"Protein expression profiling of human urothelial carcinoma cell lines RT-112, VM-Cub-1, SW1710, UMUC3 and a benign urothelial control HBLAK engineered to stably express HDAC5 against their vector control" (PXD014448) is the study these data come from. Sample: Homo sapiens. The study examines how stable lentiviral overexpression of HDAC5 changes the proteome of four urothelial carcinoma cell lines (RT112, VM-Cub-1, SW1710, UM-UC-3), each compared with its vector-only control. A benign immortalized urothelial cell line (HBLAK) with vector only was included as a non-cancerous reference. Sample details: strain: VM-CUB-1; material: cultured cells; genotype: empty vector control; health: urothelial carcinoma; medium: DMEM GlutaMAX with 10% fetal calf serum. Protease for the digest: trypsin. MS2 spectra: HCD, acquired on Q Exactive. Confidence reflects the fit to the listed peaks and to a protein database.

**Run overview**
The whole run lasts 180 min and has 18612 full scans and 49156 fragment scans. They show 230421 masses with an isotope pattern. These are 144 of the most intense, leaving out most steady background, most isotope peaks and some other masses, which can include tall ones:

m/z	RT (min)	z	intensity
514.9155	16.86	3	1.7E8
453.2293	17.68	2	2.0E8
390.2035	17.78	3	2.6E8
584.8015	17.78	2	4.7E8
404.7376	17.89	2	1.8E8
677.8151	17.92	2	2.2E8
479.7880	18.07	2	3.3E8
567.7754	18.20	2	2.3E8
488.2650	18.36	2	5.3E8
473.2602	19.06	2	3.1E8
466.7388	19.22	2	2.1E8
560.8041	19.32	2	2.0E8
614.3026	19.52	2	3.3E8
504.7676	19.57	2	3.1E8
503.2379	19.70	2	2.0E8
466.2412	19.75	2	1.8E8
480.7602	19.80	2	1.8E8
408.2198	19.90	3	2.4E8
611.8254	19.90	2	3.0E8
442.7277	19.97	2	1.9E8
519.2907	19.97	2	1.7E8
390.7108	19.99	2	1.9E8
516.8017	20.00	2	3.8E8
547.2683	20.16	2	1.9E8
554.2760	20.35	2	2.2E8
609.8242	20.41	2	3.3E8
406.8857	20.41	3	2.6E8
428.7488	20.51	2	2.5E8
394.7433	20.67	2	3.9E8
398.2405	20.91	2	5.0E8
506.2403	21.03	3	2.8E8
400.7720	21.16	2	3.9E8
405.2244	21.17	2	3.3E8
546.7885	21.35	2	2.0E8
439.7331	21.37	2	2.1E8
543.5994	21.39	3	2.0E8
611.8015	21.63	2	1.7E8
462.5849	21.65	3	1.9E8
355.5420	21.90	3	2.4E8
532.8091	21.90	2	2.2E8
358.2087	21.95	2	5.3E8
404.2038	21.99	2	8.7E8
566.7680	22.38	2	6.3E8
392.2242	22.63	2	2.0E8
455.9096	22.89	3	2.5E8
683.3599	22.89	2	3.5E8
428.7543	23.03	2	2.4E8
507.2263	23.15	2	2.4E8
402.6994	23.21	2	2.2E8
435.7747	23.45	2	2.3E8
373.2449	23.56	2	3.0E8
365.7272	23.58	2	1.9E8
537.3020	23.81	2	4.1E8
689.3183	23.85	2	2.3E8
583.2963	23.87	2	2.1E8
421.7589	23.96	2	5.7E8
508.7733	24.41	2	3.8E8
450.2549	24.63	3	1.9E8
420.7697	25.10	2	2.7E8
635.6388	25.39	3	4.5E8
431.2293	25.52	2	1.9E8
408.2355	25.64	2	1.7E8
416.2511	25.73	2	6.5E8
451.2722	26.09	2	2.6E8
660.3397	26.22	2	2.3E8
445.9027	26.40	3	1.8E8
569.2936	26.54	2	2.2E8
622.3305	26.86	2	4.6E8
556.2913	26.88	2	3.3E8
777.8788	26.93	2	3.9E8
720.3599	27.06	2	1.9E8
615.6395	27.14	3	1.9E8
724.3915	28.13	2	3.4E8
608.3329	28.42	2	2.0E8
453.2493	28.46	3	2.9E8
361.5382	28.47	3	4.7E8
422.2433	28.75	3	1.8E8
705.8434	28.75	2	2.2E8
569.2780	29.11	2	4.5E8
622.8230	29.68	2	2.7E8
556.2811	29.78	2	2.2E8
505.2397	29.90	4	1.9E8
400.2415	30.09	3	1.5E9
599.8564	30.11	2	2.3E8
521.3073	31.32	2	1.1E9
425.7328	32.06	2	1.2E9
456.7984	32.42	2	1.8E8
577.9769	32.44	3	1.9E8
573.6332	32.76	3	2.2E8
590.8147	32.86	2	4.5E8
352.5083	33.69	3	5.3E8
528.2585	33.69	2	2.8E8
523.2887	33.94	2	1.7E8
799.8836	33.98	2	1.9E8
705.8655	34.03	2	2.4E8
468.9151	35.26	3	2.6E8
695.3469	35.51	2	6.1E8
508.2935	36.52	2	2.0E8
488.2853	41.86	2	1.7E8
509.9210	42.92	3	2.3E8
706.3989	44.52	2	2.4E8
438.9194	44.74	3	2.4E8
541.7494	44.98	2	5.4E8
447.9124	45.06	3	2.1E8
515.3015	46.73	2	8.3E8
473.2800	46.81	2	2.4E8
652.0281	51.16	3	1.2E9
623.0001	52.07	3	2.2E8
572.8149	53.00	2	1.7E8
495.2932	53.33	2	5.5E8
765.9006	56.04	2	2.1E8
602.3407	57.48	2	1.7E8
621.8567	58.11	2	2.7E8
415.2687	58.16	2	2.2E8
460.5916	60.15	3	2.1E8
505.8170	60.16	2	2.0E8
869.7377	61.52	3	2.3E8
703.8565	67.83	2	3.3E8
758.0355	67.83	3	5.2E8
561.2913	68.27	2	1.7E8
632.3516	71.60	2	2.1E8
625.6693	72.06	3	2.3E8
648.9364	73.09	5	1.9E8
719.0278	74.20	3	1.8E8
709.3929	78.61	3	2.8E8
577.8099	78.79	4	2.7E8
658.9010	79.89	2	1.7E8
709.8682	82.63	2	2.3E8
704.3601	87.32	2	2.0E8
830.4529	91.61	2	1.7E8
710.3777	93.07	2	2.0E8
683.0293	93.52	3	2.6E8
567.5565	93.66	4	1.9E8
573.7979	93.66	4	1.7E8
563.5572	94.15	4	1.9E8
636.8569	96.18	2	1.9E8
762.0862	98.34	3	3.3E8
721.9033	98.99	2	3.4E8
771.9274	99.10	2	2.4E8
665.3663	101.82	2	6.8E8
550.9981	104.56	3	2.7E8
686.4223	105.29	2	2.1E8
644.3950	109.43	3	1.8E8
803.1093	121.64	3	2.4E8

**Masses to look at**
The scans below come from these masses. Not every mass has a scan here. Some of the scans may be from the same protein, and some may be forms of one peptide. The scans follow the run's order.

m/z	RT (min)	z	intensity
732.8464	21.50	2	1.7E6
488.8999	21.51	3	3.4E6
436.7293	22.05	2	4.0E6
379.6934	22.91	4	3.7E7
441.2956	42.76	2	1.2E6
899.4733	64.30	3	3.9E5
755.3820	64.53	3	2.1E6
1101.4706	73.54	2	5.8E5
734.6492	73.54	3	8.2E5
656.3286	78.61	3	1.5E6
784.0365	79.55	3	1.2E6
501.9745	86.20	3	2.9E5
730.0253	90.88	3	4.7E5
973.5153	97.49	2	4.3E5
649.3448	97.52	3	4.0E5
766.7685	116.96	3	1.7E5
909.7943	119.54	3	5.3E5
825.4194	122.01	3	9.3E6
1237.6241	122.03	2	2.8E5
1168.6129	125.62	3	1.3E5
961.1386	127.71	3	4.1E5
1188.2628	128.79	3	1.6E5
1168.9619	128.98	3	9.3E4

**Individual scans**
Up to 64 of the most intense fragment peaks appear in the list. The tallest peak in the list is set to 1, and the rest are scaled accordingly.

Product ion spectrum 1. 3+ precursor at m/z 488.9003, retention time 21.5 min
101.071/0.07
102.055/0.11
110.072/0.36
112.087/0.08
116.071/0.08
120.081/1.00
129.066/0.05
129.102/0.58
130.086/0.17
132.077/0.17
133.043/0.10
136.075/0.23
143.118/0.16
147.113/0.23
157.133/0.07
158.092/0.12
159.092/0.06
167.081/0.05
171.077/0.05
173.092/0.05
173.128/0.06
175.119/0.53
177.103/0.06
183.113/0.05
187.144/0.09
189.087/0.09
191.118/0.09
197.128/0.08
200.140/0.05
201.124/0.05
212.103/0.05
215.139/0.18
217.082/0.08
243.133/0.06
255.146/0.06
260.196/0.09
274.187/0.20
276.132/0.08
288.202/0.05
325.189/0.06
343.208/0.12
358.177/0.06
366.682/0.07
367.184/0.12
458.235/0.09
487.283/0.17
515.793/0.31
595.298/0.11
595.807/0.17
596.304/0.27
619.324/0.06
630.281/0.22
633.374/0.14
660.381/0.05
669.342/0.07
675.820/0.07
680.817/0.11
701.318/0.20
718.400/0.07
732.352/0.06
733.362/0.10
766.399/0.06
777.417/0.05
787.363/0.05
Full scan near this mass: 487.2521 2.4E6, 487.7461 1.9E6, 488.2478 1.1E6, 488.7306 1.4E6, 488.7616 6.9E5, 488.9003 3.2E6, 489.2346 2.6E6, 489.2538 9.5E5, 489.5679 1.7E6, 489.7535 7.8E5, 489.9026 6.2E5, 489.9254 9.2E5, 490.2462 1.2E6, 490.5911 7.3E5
Top hit: NC[+57.0215]C[+57.0215]GPSRPFTLR
Confidence in the match: high, 99%
Fragment matches:
  175.119 y1
  288.202 y2
  633.374 y5
  487.283 y8++
  515.793 y9++
  595.807 y10++
  675.820 y11++
  158.092 y1-NH3
  112.087 imm(R-NH3)
  120.081 imm(F)
  133.043 imm(C(cam))

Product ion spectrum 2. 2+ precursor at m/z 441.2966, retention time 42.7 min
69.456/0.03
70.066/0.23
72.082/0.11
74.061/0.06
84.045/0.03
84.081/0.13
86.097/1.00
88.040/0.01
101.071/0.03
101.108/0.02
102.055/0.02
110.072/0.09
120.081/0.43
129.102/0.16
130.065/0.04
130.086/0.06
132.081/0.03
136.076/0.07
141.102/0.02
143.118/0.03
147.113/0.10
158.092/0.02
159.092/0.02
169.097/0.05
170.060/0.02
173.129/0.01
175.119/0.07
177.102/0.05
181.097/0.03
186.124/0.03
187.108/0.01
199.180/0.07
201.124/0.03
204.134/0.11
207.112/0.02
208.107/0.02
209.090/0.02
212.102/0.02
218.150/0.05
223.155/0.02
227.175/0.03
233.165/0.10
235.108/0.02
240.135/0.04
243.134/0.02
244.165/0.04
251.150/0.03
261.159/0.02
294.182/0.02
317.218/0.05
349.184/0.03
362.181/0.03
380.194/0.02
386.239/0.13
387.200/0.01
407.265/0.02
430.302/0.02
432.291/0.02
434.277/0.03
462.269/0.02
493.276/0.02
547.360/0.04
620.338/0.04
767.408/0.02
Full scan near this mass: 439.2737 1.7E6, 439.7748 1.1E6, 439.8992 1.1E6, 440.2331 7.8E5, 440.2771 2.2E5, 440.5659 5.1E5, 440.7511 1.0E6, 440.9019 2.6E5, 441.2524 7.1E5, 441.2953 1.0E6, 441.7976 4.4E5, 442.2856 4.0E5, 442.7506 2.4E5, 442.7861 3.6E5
Top hit: QPLLIIGK
Confidence in the match: high, 99%
Fragment matches:
  147.113 y1
  204.134 y2
  317.218 y3
  430.302 y4
  129.102 y1-H2O
  130.086 y1-NH3
  186.124 y2-H2O
  187.108 y2-NH3
  208.107 b2-H2O
  209.090 b2-NH3
  434.277 b4-H2O
  547.360 b5-H2O
  101.071 a1
  432.291 prec-H2O++
  199.180 internal-LL-CO
  227.175 internal-LL
  70.066 imm(P)
  84.045 imm(Q-NH3)
  84.081 imm(K-NH3)
  86.097 imm(L/I)
  101.108 imm(K)
Looks chimeric with: HIEIFTDLSSR (3+), giving y1 175.119, b2 251.150, y3 349.184, b3 380.194, y4 462.269, b4 493.276

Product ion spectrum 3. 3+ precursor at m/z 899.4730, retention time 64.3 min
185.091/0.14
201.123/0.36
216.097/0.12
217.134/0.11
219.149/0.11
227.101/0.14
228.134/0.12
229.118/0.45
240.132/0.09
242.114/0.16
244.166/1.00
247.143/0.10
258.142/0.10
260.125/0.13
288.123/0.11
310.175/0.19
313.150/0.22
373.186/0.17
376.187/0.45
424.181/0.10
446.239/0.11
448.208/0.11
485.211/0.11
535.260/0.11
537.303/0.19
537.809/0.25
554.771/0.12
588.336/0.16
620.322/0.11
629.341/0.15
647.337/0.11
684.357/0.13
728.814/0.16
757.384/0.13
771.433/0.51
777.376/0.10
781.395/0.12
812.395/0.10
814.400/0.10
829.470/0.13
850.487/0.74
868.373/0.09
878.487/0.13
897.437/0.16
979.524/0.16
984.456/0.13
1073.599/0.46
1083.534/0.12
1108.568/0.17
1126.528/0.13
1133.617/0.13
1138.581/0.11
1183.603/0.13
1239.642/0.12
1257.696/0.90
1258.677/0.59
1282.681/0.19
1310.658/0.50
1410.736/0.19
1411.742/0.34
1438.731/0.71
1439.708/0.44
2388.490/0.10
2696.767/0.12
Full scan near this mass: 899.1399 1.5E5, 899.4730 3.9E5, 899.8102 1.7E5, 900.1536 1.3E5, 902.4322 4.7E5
Top hit: TASAETPRPSQLAQPSPFQLSASVPK selected as M+1
Confidence in the match: low, 45%
Other contenders: TASAETPRPSQLAQ[+0.9840]PSPFQLSASVPK (low, 45%)
Fragment matches for the leading candidate:
  244.166 y2
  588.336 y6
  829.470 y8
  1073.599 y10
  537.303 y10++
  1257.696 y12
  629.341 y12++
  260.125 b3
  814.400 b8
  1126.528 b11
  1239.642 b12
  620.322 b12++
  1310.658 b13
  1438.731 b14
  684.357 y13-H2O++
  242.114 b3-H2O
  313.150 b4-H2O
  554.771 b11-H2O++
  647.337 b13-NH3++
  1282.681 a13
  1410.736 a14
  373.186 internal-PFQ
  537.809 y10++ isotope
  1411.742 a14 isotope

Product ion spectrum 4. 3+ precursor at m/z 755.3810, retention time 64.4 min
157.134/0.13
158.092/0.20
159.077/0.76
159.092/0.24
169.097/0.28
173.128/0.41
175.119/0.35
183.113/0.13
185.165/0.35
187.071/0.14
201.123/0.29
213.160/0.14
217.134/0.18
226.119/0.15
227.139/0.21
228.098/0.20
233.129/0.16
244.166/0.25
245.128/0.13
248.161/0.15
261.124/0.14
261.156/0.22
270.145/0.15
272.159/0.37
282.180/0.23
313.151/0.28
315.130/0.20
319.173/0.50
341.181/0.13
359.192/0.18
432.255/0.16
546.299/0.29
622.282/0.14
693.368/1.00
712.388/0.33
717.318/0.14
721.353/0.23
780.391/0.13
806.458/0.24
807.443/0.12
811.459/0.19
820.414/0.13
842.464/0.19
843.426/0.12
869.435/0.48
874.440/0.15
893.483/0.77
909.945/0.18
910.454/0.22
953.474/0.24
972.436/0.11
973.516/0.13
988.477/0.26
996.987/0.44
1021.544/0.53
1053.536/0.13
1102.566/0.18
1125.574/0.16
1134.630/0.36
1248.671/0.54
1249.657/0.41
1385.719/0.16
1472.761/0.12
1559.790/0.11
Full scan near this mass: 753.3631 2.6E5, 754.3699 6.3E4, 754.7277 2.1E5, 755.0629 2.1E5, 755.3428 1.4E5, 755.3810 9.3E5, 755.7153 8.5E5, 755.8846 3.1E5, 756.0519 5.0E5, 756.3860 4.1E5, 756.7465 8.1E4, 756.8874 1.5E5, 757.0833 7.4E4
Top hit: ASISQGPPTASRAGC[+57.0215]ALSAESSR selected as M+3
Confidence in the match: very low, 35%
Fragment matches:
  175.119 y1
  820.414 y8
  159.077 b2
  272.159 b3
  359.192 b4
  910.454 b10
  721.353 b15++
  158.092 y1-NH3
  245.128 y2-NH3
  341.181 b4-H2O
  244.166 a3

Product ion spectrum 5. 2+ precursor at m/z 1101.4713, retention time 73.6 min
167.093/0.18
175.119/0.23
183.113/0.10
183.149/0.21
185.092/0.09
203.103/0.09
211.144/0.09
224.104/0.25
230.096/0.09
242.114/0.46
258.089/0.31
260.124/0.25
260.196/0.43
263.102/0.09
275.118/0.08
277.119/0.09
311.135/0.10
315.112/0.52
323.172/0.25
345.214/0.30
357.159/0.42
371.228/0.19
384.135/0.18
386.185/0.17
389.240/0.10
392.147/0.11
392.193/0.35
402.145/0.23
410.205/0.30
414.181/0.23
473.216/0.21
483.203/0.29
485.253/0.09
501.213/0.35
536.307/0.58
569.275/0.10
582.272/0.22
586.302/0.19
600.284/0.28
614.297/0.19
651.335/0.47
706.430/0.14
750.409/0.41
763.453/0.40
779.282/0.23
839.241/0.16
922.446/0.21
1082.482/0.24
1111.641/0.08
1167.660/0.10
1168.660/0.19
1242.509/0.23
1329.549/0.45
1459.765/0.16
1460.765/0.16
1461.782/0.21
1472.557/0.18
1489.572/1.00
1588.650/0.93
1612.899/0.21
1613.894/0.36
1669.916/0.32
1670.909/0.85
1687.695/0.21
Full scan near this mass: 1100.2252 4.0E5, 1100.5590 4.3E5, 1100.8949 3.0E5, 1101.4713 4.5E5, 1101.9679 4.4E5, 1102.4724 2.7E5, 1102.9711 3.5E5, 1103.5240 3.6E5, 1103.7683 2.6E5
Top hit: ISGPC[+57.0215]VVC[+57.0215]SC[+57.0215]C[+57.0215]GDVDFEIK
Confidence in the match: high, 99%
Fragment matches:
  260.196 y2
  389.240 y3
  536.307 y4
  651.335 y5
  750.409 y6
  922.446 y8
  1082.482 y9
  1242.509 y10
  1329.549 y11
  1489.572 y12
  1588.650 y13
  1687.695 y14
  614.297 b6
  371.228 y3-H2O
  1472.557 y12-NH3
  183.113 b2-H2O
  586.302 a6
  224.104 internal-SGP-H2O
  242.114 internal-SGP
  315.112 internal-GPC[+57.0215]
  357.159 internal-PC[+57.0215]V
  392.147 internal-DFE
  402.145 internal-SGPC[+57.0215]
  414.181 internal-GPC[+57.0215]V

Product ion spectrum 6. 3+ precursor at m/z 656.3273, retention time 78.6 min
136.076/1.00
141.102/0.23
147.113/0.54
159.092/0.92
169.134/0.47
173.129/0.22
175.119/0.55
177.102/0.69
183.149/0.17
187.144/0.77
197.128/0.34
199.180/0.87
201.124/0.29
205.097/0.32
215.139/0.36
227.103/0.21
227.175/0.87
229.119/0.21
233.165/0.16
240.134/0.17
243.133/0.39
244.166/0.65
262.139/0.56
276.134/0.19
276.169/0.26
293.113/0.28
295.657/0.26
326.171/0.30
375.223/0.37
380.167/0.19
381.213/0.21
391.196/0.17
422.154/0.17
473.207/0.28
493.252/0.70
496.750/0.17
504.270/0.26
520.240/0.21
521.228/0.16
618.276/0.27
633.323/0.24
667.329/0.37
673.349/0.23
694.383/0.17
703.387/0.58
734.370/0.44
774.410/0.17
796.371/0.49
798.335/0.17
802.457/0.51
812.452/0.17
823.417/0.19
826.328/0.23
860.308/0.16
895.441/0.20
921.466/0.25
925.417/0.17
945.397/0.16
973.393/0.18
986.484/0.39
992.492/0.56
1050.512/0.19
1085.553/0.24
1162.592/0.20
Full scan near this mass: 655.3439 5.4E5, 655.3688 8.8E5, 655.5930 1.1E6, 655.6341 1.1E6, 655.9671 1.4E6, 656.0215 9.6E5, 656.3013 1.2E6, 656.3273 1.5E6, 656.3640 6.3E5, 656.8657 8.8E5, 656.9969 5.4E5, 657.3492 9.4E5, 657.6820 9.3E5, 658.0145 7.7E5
Top hit: [+57.0215]-FVKEPAFEDITLESER
Confidence in the match: very low, 35%
Fragment matches:
  175.119 y1
  391.196 y3
  520.240 y4
  633.323 y5
  734.370 y6
  205.097 b1
  823.417 b14-H2O++
  177.102 a1
  276.169 a2

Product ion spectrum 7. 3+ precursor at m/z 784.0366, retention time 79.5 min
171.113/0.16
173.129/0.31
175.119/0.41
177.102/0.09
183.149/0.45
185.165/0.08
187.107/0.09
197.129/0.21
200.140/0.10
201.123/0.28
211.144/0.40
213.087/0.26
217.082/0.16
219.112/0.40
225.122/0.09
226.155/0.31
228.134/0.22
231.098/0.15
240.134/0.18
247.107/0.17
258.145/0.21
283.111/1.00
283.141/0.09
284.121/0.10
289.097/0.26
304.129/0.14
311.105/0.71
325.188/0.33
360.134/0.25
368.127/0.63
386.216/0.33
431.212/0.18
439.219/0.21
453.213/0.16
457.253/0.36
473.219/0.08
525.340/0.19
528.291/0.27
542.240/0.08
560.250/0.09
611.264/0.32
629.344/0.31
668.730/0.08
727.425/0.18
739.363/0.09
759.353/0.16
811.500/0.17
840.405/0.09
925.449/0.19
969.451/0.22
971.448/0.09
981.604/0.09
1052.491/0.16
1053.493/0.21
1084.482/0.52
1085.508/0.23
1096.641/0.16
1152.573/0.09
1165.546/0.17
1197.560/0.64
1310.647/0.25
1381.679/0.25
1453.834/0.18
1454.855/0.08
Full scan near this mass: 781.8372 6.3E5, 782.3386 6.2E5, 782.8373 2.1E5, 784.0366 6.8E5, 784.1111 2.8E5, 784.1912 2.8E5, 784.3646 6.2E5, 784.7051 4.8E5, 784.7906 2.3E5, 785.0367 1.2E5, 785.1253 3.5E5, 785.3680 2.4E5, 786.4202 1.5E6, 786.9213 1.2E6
Top hit: M[+15.9949]YGISLC[+57.0215]QAILDETKGDYEK
Confidence in the match: high, 99%
Fragment matches:
  439.219 y3
  611.264 y5
  739.363 y6
  840.405 y7
  969.451 y8
  1084.482 y9
  1197.560 y10
  1310.647 y11
  1381.679 y12
  311.105 b2
  368.127 b3
  258.145 y2-H2O
  247.107 b2-CH4SO
  304.129 b3-CH4SO
  283.111 a2
  360.134 internal-C[+57.0215]QA
  473.219 internal-LC[+57.0215]QA

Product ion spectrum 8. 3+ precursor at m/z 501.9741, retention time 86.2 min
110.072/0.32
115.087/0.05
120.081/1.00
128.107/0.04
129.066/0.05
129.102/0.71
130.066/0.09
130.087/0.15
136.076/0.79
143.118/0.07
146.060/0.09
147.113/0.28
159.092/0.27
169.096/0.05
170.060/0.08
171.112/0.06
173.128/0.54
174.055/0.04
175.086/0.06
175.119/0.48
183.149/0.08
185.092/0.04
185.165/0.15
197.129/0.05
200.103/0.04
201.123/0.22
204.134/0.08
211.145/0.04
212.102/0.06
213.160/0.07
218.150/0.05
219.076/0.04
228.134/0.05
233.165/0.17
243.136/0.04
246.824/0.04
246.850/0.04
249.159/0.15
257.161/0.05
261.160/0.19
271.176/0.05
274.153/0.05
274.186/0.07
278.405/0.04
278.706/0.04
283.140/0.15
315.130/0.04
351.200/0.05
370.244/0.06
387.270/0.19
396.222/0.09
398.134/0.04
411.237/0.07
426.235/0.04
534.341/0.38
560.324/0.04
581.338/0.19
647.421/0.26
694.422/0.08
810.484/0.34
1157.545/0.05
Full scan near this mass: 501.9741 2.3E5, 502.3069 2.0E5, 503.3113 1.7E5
Top hit: GLKPNAIYLFLVR
Confidence in the match: high, 99%
Fragment matches:
  175.119 y1
  274.186 y2
  387.270 y3
  534.341 y4
  647.421 y5
  810.484 y6
  171.112 b2
  581.338 b6
  694.422 b7
  257.161 y2-NH3
  370.244 y3-NH3
  143.118 a2
  185.165 internal-LV-CO
  212.102 internal-PN
  213.160 internal-LV
  233.165 internal-LF-CO
  261.160 internal-LF
  283.140 internal-PNA
  396.222 internal-PNAI
  411.237 internal-KPNA
  120.081 imm(F)
  136.076 imm(Y)

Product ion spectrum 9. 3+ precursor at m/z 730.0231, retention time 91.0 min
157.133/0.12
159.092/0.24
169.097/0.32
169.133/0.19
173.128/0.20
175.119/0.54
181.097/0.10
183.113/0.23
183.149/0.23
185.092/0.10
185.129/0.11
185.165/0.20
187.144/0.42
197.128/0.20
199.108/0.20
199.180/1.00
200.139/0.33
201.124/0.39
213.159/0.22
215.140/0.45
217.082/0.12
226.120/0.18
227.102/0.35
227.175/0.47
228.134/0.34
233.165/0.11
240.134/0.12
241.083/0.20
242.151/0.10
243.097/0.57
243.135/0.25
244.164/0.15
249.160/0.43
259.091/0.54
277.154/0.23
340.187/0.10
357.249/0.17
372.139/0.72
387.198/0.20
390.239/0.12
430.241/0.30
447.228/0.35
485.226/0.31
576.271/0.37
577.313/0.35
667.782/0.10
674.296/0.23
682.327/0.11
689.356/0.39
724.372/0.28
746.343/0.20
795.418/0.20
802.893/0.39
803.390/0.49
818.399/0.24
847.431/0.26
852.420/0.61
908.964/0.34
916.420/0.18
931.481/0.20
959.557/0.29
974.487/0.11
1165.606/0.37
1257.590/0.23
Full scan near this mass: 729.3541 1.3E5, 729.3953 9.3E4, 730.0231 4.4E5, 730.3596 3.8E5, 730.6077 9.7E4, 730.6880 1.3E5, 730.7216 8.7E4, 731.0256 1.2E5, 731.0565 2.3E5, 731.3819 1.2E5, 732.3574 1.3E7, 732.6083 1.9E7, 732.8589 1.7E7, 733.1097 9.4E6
Top hit: [+42.0106]-AEELVLERC[+57.0215]DLELETNGR
Confidence in the match: high, 99%
Fragment matches:
  175.119 y1
  447.228 y4
  576.271 y5
  689.356 y6
  818.399 y7
  931.481 y8
  746.343 y12++
  802.893 y13++
  852.420 y14++
  908.964 y15++
  243.097 b2
  372.139 b3
  485.226 b4
  1257.590 b10
  803.390 y13++ isotope

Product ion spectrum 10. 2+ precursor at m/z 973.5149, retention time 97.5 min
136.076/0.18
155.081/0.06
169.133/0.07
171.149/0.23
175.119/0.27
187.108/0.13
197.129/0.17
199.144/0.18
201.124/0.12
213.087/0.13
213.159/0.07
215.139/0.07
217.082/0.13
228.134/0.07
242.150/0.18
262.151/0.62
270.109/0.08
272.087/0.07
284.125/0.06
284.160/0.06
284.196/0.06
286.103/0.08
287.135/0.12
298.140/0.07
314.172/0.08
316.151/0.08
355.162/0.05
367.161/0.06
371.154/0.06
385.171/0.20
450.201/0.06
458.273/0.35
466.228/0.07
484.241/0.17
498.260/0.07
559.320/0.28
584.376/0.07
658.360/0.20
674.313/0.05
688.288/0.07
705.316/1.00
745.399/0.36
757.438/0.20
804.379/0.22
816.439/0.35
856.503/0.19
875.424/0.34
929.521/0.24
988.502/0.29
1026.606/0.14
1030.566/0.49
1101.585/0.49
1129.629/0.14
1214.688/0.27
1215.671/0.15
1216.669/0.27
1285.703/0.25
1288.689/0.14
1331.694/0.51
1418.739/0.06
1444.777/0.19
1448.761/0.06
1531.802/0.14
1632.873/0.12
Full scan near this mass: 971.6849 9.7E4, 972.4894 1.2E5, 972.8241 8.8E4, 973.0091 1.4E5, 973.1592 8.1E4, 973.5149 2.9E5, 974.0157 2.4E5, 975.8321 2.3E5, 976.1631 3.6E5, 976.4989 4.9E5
Top hit: VVDTSIDSVTLAWTPVSR
Confidence in the match: high, 99%
Fragment matches:
  175.119 y1
  262.151 y2
  458.273 y4
  559.320 y5
  745.399 y6
  816.439 y7
  929.521 y8
  1030.566 y9
  1129.629 y10
  1216.669 y11
  1331.694 y12
  1444.777 y13
  1531.802 y14
  1632.873 y15
  199.144 b2
  314.172 b3
  484.241 b5-H2O
  171.149 a2
  169.133 internal-PV-CO
  187.108 internal-SV
  197.129 internal-PV
  201.124 internal-SI
  215.139 internal-TL
  217.082 internal-DT
  284.160 internal-PVS
  298.140 internal-VDT-H2O
  316.151 internal-VDT

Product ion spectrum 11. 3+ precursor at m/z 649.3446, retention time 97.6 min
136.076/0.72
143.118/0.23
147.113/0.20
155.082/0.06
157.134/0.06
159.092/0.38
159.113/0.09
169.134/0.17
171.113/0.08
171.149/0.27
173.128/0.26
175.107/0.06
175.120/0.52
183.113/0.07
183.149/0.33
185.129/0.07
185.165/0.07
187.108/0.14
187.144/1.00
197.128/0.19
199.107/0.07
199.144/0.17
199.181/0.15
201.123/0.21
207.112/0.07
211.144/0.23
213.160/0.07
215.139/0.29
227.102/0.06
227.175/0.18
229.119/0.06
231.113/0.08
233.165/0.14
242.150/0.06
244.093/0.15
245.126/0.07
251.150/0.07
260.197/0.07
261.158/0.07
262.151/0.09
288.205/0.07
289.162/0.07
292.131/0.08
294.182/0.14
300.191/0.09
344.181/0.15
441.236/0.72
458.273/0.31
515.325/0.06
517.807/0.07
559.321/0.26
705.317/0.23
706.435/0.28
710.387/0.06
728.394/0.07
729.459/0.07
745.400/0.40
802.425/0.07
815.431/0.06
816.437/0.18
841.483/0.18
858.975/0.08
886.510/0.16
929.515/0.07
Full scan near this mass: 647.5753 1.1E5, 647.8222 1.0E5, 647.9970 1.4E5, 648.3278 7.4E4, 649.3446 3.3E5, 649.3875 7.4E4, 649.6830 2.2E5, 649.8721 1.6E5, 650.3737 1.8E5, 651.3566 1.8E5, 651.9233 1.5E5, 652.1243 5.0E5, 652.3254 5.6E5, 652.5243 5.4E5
The same neutral mass as scan 10, at another charge and at about the same time. The peaks in common include that scan's b2, y1, y2, y4, y5, y6, y7 and y8.
Top hit: VVDTSIDSVTLAWTPVSR
Confidence in the match: fairly high, 90%
Fragment matches:
  175.120 y1
  262.151 y2
  458.273 y4
  559.321 y5
  745.400 y6
  816.437 y7
  929.515 y8
  199.144 b2
  245.126 y2-NH3
  171.149 a2
  159.092 imm(W)

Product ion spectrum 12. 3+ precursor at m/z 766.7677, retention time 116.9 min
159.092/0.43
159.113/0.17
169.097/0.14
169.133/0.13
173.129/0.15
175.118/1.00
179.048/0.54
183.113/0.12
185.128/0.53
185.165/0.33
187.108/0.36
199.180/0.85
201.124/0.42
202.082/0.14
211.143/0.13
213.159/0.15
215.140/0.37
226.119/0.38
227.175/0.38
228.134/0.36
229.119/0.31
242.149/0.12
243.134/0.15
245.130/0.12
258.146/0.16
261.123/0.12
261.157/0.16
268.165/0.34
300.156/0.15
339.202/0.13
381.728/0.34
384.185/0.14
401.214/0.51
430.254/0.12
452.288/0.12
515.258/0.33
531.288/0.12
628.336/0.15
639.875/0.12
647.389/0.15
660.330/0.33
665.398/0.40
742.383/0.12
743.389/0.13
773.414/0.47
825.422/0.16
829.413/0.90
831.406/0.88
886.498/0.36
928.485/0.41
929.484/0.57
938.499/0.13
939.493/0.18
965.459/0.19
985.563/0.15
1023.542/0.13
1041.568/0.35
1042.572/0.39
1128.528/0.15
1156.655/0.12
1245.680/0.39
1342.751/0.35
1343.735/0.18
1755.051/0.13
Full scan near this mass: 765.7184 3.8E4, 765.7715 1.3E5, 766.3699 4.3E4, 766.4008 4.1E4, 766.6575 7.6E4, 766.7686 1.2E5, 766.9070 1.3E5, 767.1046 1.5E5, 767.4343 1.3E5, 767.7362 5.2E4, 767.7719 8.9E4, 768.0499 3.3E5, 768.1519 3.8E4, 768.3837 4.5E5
Top hit: GVGLGPALPPPPPYVILEEGGIR
Confidence in the match: fairly high, 90%
Fragment matches:
  175.118 y1
  531.288 y5
  660.330 y6
  773.414 y7
  886.498 y8
  985.563 y9
  1245.680 y11
  665.398 b8
  647.389 b8-H2O
  226.119 internal-GPA
  228.134 internal-GLG
  268.165 internal-LGP
  339.202 internal-LGPA

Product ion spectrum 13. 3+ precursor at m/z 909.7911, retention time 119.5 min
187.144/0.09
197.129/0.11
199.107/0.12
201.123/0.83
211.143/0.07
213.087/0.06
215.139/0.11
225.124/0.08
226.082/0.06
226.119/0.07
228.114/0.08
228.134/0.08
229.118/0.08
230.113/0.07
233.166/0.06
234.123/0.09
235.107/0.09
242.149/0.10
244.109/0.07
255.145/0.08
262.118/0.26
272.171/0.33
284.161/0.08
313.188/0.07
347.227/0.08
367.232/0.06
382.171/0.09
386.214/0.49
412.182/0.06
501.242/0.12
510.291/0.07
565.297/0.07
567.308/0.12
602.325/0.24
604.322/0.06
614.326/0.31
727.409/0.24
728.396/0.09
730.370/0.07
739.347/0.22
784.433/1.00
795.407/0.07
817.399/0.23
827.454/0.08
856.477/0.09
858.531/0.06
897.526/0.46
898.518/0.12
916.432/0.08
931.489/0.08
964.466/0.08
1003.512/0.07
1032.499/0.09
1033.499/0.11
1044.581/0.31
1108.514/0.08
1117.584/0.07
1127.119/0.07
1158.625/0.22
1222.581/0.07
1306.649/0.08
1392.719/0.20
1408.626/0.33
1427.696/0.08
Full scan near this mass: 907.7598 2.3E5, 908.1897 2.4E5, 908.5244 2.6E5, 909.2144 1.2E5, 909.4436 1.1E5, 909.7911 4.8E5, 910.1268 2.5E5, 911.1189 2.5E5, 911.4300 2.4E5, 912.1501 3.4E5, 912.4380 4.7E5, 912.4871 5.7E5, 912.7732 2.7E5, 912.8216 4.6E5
Top hit: TVVNGKEC[+57.0215]IN[+0.9840]FASFNFLGLLDNPR selected as M+1
Confidence in the match: medium, 65%
Other contenders: TVVN[+0.9840]GKEC[+57.0215]INFASFNFLGLLDNPR selected as M+1 (very low, 20%); TVVNGKEC[+57.0215]INFASFNFLGLLDNPR selected as M+2 (very low, 5%)
Fragment matches for the leading candidate:
  272.171 y2
  386.214 y3
  501.242 y4
  614.326 y5
  727.409 y6
  784.433 y7
  1044.581 y9
  1158.625 y10
  1392.719 y12
  201.123 b2
  728.396 b7
  255.145 y2-NH3
  229.118 internal-IN[+0.9840]
  234.123 internal-FN-CO
  235.107 internal-SF
  262.118 internal-FN
  313.188 internal-VVN

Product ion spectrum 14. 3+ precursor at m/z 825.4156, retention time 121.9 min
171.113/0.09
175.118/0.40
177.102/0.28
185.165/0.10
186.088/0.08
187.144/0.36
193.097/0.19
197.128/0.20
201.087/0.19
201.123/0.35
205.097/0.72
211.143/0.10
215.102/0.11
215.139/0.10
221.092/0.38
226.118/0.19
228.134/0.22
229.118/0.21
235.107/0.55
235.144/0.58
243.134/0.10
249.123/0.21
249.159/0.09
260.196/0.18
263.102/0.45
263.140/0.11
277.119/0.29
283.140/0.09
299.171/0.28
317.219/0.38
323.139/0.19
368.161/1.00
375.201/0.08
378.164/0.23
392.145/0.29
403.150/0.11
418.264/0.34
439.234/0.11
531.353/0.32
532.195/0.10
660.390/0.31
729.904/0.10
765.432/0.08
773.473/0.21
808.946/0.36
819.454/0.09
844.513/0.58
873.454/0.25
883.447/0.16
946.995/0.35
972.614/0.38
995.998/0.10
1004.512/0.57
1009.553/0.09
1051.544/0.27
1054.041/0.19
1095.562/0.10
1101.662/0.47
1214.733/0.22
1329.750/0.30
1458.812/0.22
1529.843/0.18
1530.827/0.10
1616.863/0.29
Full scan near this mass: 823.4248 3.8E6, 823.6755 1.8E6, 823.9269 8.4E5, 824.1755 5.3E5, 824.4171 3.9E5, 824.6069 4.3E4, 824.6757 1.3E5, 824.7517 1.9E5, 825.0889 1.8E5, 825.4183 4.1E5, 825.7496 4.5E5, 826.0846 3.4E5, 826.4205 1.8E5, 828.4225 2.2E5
Top hit: FGYVDFESAEDLEKALELTGLK
Confidence in the match: high, 99%
Fragment matches:
  260.196 y2
  317.219 y3
  418.264 y4
  531.353 y5
  660.390 y6
  773.473 y7
  844.513 y8
  972.614 y9
  1101.662 y10
  1214.733 y11
  1329.750 y12
  1458.812 y13
  729.904 y13++
  1529.843 y14
  765.432 y14++
  1616.863 y15
  808.946 y15++
  873.454 y16++
  946.995 y17++
  1004.512 y18++
  1054.041 y19++
  205.097 b2
  368.161 b3
  201.123 y4-NH3++
  995.998 y18-NH3++
  177.102 a2
  171.113 internal-GL
  187.144 internal-LT-CO
  193.097 internal-GY-CO
  197.128 internal-LT-H2O
  201.087 internal-AE
  215.102 internal-VD
  215.139 internal-LT
  221.092 internal-GY
  229.118 internal-DL
  235.107 internal-DF-CO
  235.144 internal-YV-CO
  243.134 internal-LE
  249.123 internal-FE-CO
  263.102 internal-DF
  263.140 internal-YV
  277.119 internal-FE
  378.164 internal-YVD
  392.145 internal-DFE

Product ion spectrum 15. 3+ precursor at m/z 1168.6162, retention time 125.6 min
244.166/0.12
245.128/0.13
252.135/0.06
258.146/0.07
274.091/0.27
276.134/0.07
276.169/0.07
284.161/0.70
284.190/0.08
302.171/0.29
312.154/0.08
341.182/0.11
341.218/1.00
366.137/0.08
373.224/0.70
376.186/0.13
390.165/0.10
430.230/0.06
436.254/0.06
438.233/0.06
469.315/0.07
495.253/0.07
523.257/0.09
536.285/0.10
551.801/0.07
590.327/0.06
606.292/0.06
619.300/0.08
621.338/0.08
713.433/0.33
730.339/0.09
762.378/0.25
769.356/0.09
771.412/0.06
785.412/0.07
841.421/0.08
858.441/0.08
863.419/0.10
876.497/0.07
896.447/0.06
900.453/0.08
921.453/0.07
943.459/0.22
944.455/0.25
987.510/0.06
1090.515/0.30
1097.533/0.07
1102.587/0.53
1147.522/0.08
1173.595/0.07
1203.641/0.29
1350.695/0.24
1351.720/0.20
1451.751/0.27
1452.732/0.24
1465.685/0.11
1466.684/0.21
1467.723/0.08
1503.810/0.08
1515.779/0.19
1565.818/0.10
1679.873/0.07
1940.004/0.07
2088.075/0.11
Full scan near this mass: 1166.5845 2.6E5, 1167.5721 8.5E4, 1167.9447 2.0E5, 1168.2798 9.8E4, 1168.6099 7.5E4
Top hit: STILGPPGSVYEGGVFFLDITFTPEYPFKPPK selected as M+3
Confidence in the match: fairly high, 90%
Fragment matches:
  244.166 y2
  341.218 y3
  469.315 y4
  713.433 y6
  876.497 y7
  1102.587 y9
  551.801 y9++
  1203.641 y10
  1451.751 y12
  1679.873 y14
  1940.004 y16
  302.171 b3
  284.161 b3-H2O
  245.128 internal-PF
  252.135 internal-GPP
  276.169 internal-FK
  341.182 internal-PGSV
  373.224 internal-PFK
  376.186 internal-FLD
  390.165 internal-PEY
  438.233 internal-PPGSV
  523.257 internal-FFLD
  536.285 internal-YPFK
  762.378 internal-PEYPFK

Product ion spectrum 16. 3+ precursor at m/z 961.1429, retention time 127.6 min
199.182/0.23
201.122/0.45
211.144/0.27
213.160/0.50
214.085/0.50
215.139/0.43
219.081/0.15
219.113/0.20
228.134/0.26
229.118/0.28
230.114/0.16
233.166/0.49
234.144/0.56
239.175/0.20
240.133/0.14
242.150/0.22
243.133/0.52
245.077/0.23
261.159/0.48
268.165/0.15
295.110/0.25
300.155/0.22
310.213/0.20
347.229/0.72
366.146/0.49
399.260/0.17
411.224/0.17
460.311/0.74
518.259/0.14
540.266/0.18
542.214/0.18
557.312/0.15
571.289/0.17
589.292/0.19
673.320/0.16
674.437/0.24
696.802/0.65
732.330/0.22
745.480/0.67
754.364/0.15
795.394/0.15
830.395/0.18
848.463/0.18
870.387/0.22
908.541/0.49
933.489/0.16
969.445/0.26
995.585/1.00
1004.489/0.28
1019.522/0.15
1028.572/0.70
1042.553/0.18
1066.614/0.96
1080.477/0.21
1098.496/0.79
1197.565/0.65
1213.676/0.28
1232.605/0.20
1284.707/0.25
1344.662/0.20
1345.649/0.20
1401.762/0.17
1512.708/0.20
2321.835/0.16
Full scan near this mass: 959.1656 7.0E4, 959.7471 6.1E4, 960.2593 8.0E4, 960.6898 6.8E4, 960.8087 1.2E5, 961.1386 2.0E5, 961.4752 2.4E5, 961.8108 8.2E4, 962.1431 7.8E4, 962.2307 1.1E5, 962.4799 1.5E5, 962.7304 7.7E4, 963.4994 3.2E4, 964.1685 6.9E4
Top hit: [+42.0106]-VDLTQVM[+15.9949]DDEVFM[+15.9949]AFASYATIILSK
Confidence in the match: fairly high, 90%
Fragment matches:
  234.144 y2
  347.229 y3
  460.311 y4
  674.437 y6
  745.480 y7
  908.541 y8
  995.585 y9
  1066.614 y10
  1213.676 y11
  1284.707 y12
  1197.565 y21-NH3++
  229.118 a2
  366.146 internal-FM[+15.9949]A
  399.260 internal-ATII

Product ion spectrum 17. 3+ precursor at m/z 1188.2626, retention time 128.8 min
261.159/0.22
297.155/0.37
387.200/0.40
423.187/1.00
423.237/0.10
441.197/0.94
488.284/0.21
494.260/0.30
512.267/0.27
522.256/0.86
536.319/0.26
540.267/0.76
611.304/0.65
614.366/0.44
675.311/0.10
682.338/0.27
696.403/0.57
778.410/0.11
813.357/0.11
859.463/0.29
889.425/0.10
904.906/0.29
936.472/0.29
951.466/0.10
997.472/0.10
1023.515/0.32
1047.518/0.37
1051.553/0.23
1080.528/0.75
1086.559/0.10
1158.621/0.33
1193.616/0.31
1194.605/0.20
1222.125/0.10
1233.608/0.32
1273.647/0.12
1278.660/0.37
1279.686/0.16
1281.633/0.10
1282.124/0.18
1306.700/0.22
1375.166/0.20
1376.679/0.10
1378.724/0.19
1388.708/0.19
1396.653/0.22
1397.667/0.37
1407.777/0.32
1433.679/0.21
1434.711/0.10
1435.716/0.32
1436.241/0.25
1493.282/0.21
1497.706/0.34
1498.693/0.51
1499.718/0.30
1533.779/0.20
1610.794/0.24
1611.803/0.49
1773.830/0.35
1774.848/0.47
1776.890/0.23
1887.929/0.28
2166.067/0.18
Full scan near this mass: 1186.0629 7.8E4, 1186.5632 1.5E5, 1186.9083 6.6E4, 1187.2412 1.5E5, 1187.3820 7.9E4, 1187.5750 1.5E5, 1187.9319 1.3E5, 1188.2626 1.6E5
Top hit: RFPFATDNDSTNEELAIAYVLIGSGLYDEAIR selected as M+2
Confidence in the match: low, 60%
Fragment matches:
  488.284 y4
  936.472 y8
  1023.515 y9
  512.267 y9++
  1080.528 y10
  1193.616 y11
  1306.700 y12
  904.906 b16++
  1498.693 y28-NH3++

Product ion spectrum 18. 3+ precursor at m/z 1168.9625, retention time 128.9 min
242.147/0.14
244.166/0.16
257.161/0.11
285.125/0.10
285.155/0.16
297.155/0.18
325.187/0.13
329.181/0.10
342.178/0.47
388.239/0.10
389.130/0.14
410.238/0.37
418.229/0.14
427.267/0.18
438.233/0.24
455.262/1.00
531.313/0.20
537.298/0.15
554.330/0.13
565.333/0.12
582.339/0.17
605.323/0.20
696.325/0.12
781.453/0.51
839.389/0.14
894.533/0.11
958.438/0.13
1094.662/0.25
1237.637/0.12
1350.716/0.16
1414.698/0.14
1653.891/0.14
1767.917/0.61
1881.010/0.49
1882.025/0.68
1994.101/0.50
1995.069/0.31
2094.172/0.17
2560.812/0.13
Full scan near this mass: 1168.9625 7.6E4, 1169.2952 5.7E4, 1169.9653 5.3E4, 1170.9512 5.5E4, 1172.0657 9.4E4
Top hit: AVGNIVTGDDIQTQVILNC[+57.0215]SALQSLLHLLSSPK
Confidence in the match: fairly high, 90%
Fragment matches:
  244.166 y2
  418.229 y4
  531.313 y5
  781.453 y7
  894.533 y8
  1094.662 y10
  1653.891 y15
  1767.917 y16
  1881.010 y17
  1994.101 y18
  342.178 b4
  455.262 b5
  554.330 b6
  438.233 b5-NH3
  537.298 b6-NH3
  427.267 a5
  285.155 internal-GNI
  329.181 internal-TQV
  389.130 internal-TGDD
  1882.025 y17 isotope

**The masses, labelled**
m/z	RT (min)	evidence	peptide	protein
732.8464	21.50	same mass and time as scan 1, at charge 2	NC[+57.0215]C[+57.0215]GPSRPFTLR	PLSCR1
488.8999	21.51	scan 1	NC[+57.0215]C[+57.0215]GPSRPFTLR	PLSCR1
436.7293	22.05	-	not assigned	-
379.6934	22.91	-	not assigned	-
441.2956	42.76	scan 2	QPLLIIGK	HACL1
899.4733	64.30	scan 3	TASAETPRPSQLAQPSPFQLSASVPK selected as M+1 (uncertain)	SIPA1L3
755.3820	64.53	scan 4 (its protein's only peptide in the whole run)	ASISQGPPTASRAGC[+57.0215]ALSAESSR selected as M+3 (only a guess)	DOCK6, if the peptide is right (rests on one peptide)
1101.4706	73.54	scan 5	ISGPC[+57.0215]VVC[+57.0215]SC[+57.0215]C[+57.0215]GDVDFEIK	PLSCR1
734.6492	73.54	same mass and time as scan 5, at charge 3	ISGPC[+57.0215]VVC[+57.0215]SC[+57.0215]C[+57.0215]GDVDFEIK	PLSCR1
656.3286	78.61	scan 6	[+57.0215]-FVKEPAFEDITLESER (only a guess)	PRPF40A, if the peptide is right
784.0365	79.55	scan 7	M[+15.9949]YGISLC[+57.0215]QAILDETKGDYEK	ANXA1
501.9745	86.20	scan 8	GLKPNAIYLFLVR	ROBO1
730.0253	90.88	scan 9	[+42.0106]-AEELVLERC[+57.0215]DLELETNGR	TGM2
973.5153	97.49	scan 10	VVDTSIDSVTLAWTPVSR	COL7A1
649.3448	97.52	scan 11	VVDTSIDSVTLAWTPVSR	COL7A1
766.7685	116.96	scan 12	GVGLGPALPPPPPYVILEEGGIR	TSPYL2
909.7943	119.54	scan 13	TVVNGKEC[+57.0215]IN[+0.9840]FASFNFLGLLDNPR selected as M+1 (uncertain)	SPTLC1
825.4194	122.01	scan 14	FGYVDFESAEDLEKALELTGLK	NCL
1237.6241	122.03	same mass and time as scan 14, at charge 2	FGYVDFESAEDLEKALELTGLK	NCL
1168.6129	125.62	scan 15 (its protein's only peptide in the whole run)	STILGPPGSVYEGGVFFLDITFTPEYPFKPPK selected as M+3	UBE2E1 (rests on one peptide)
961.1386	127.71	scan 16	[+42.0106]-VDLTQVM[+15.9949]DDEVFM[+15.9949]AFASYATIILSK	MGST1
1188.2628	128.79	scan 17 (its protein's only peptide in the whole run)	RFPFATDNDSTNEELAIAYVLIGSGLYDEAIR selected as M+2 (uncertain)	TTC13, if the peptide is right (rests on one peptide)
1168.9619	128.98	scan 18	AVGNIVTGDDIQTQVILNC[+57.0215]SALQSLLHLLSSPK	KPNA1

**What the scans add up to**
- Scans 1 and 5: 2 peptides of Phospholipid scramblase 1 (PLSCR1, O15162). These scans cover residues 152-163 and 230-248 of its 318 residues.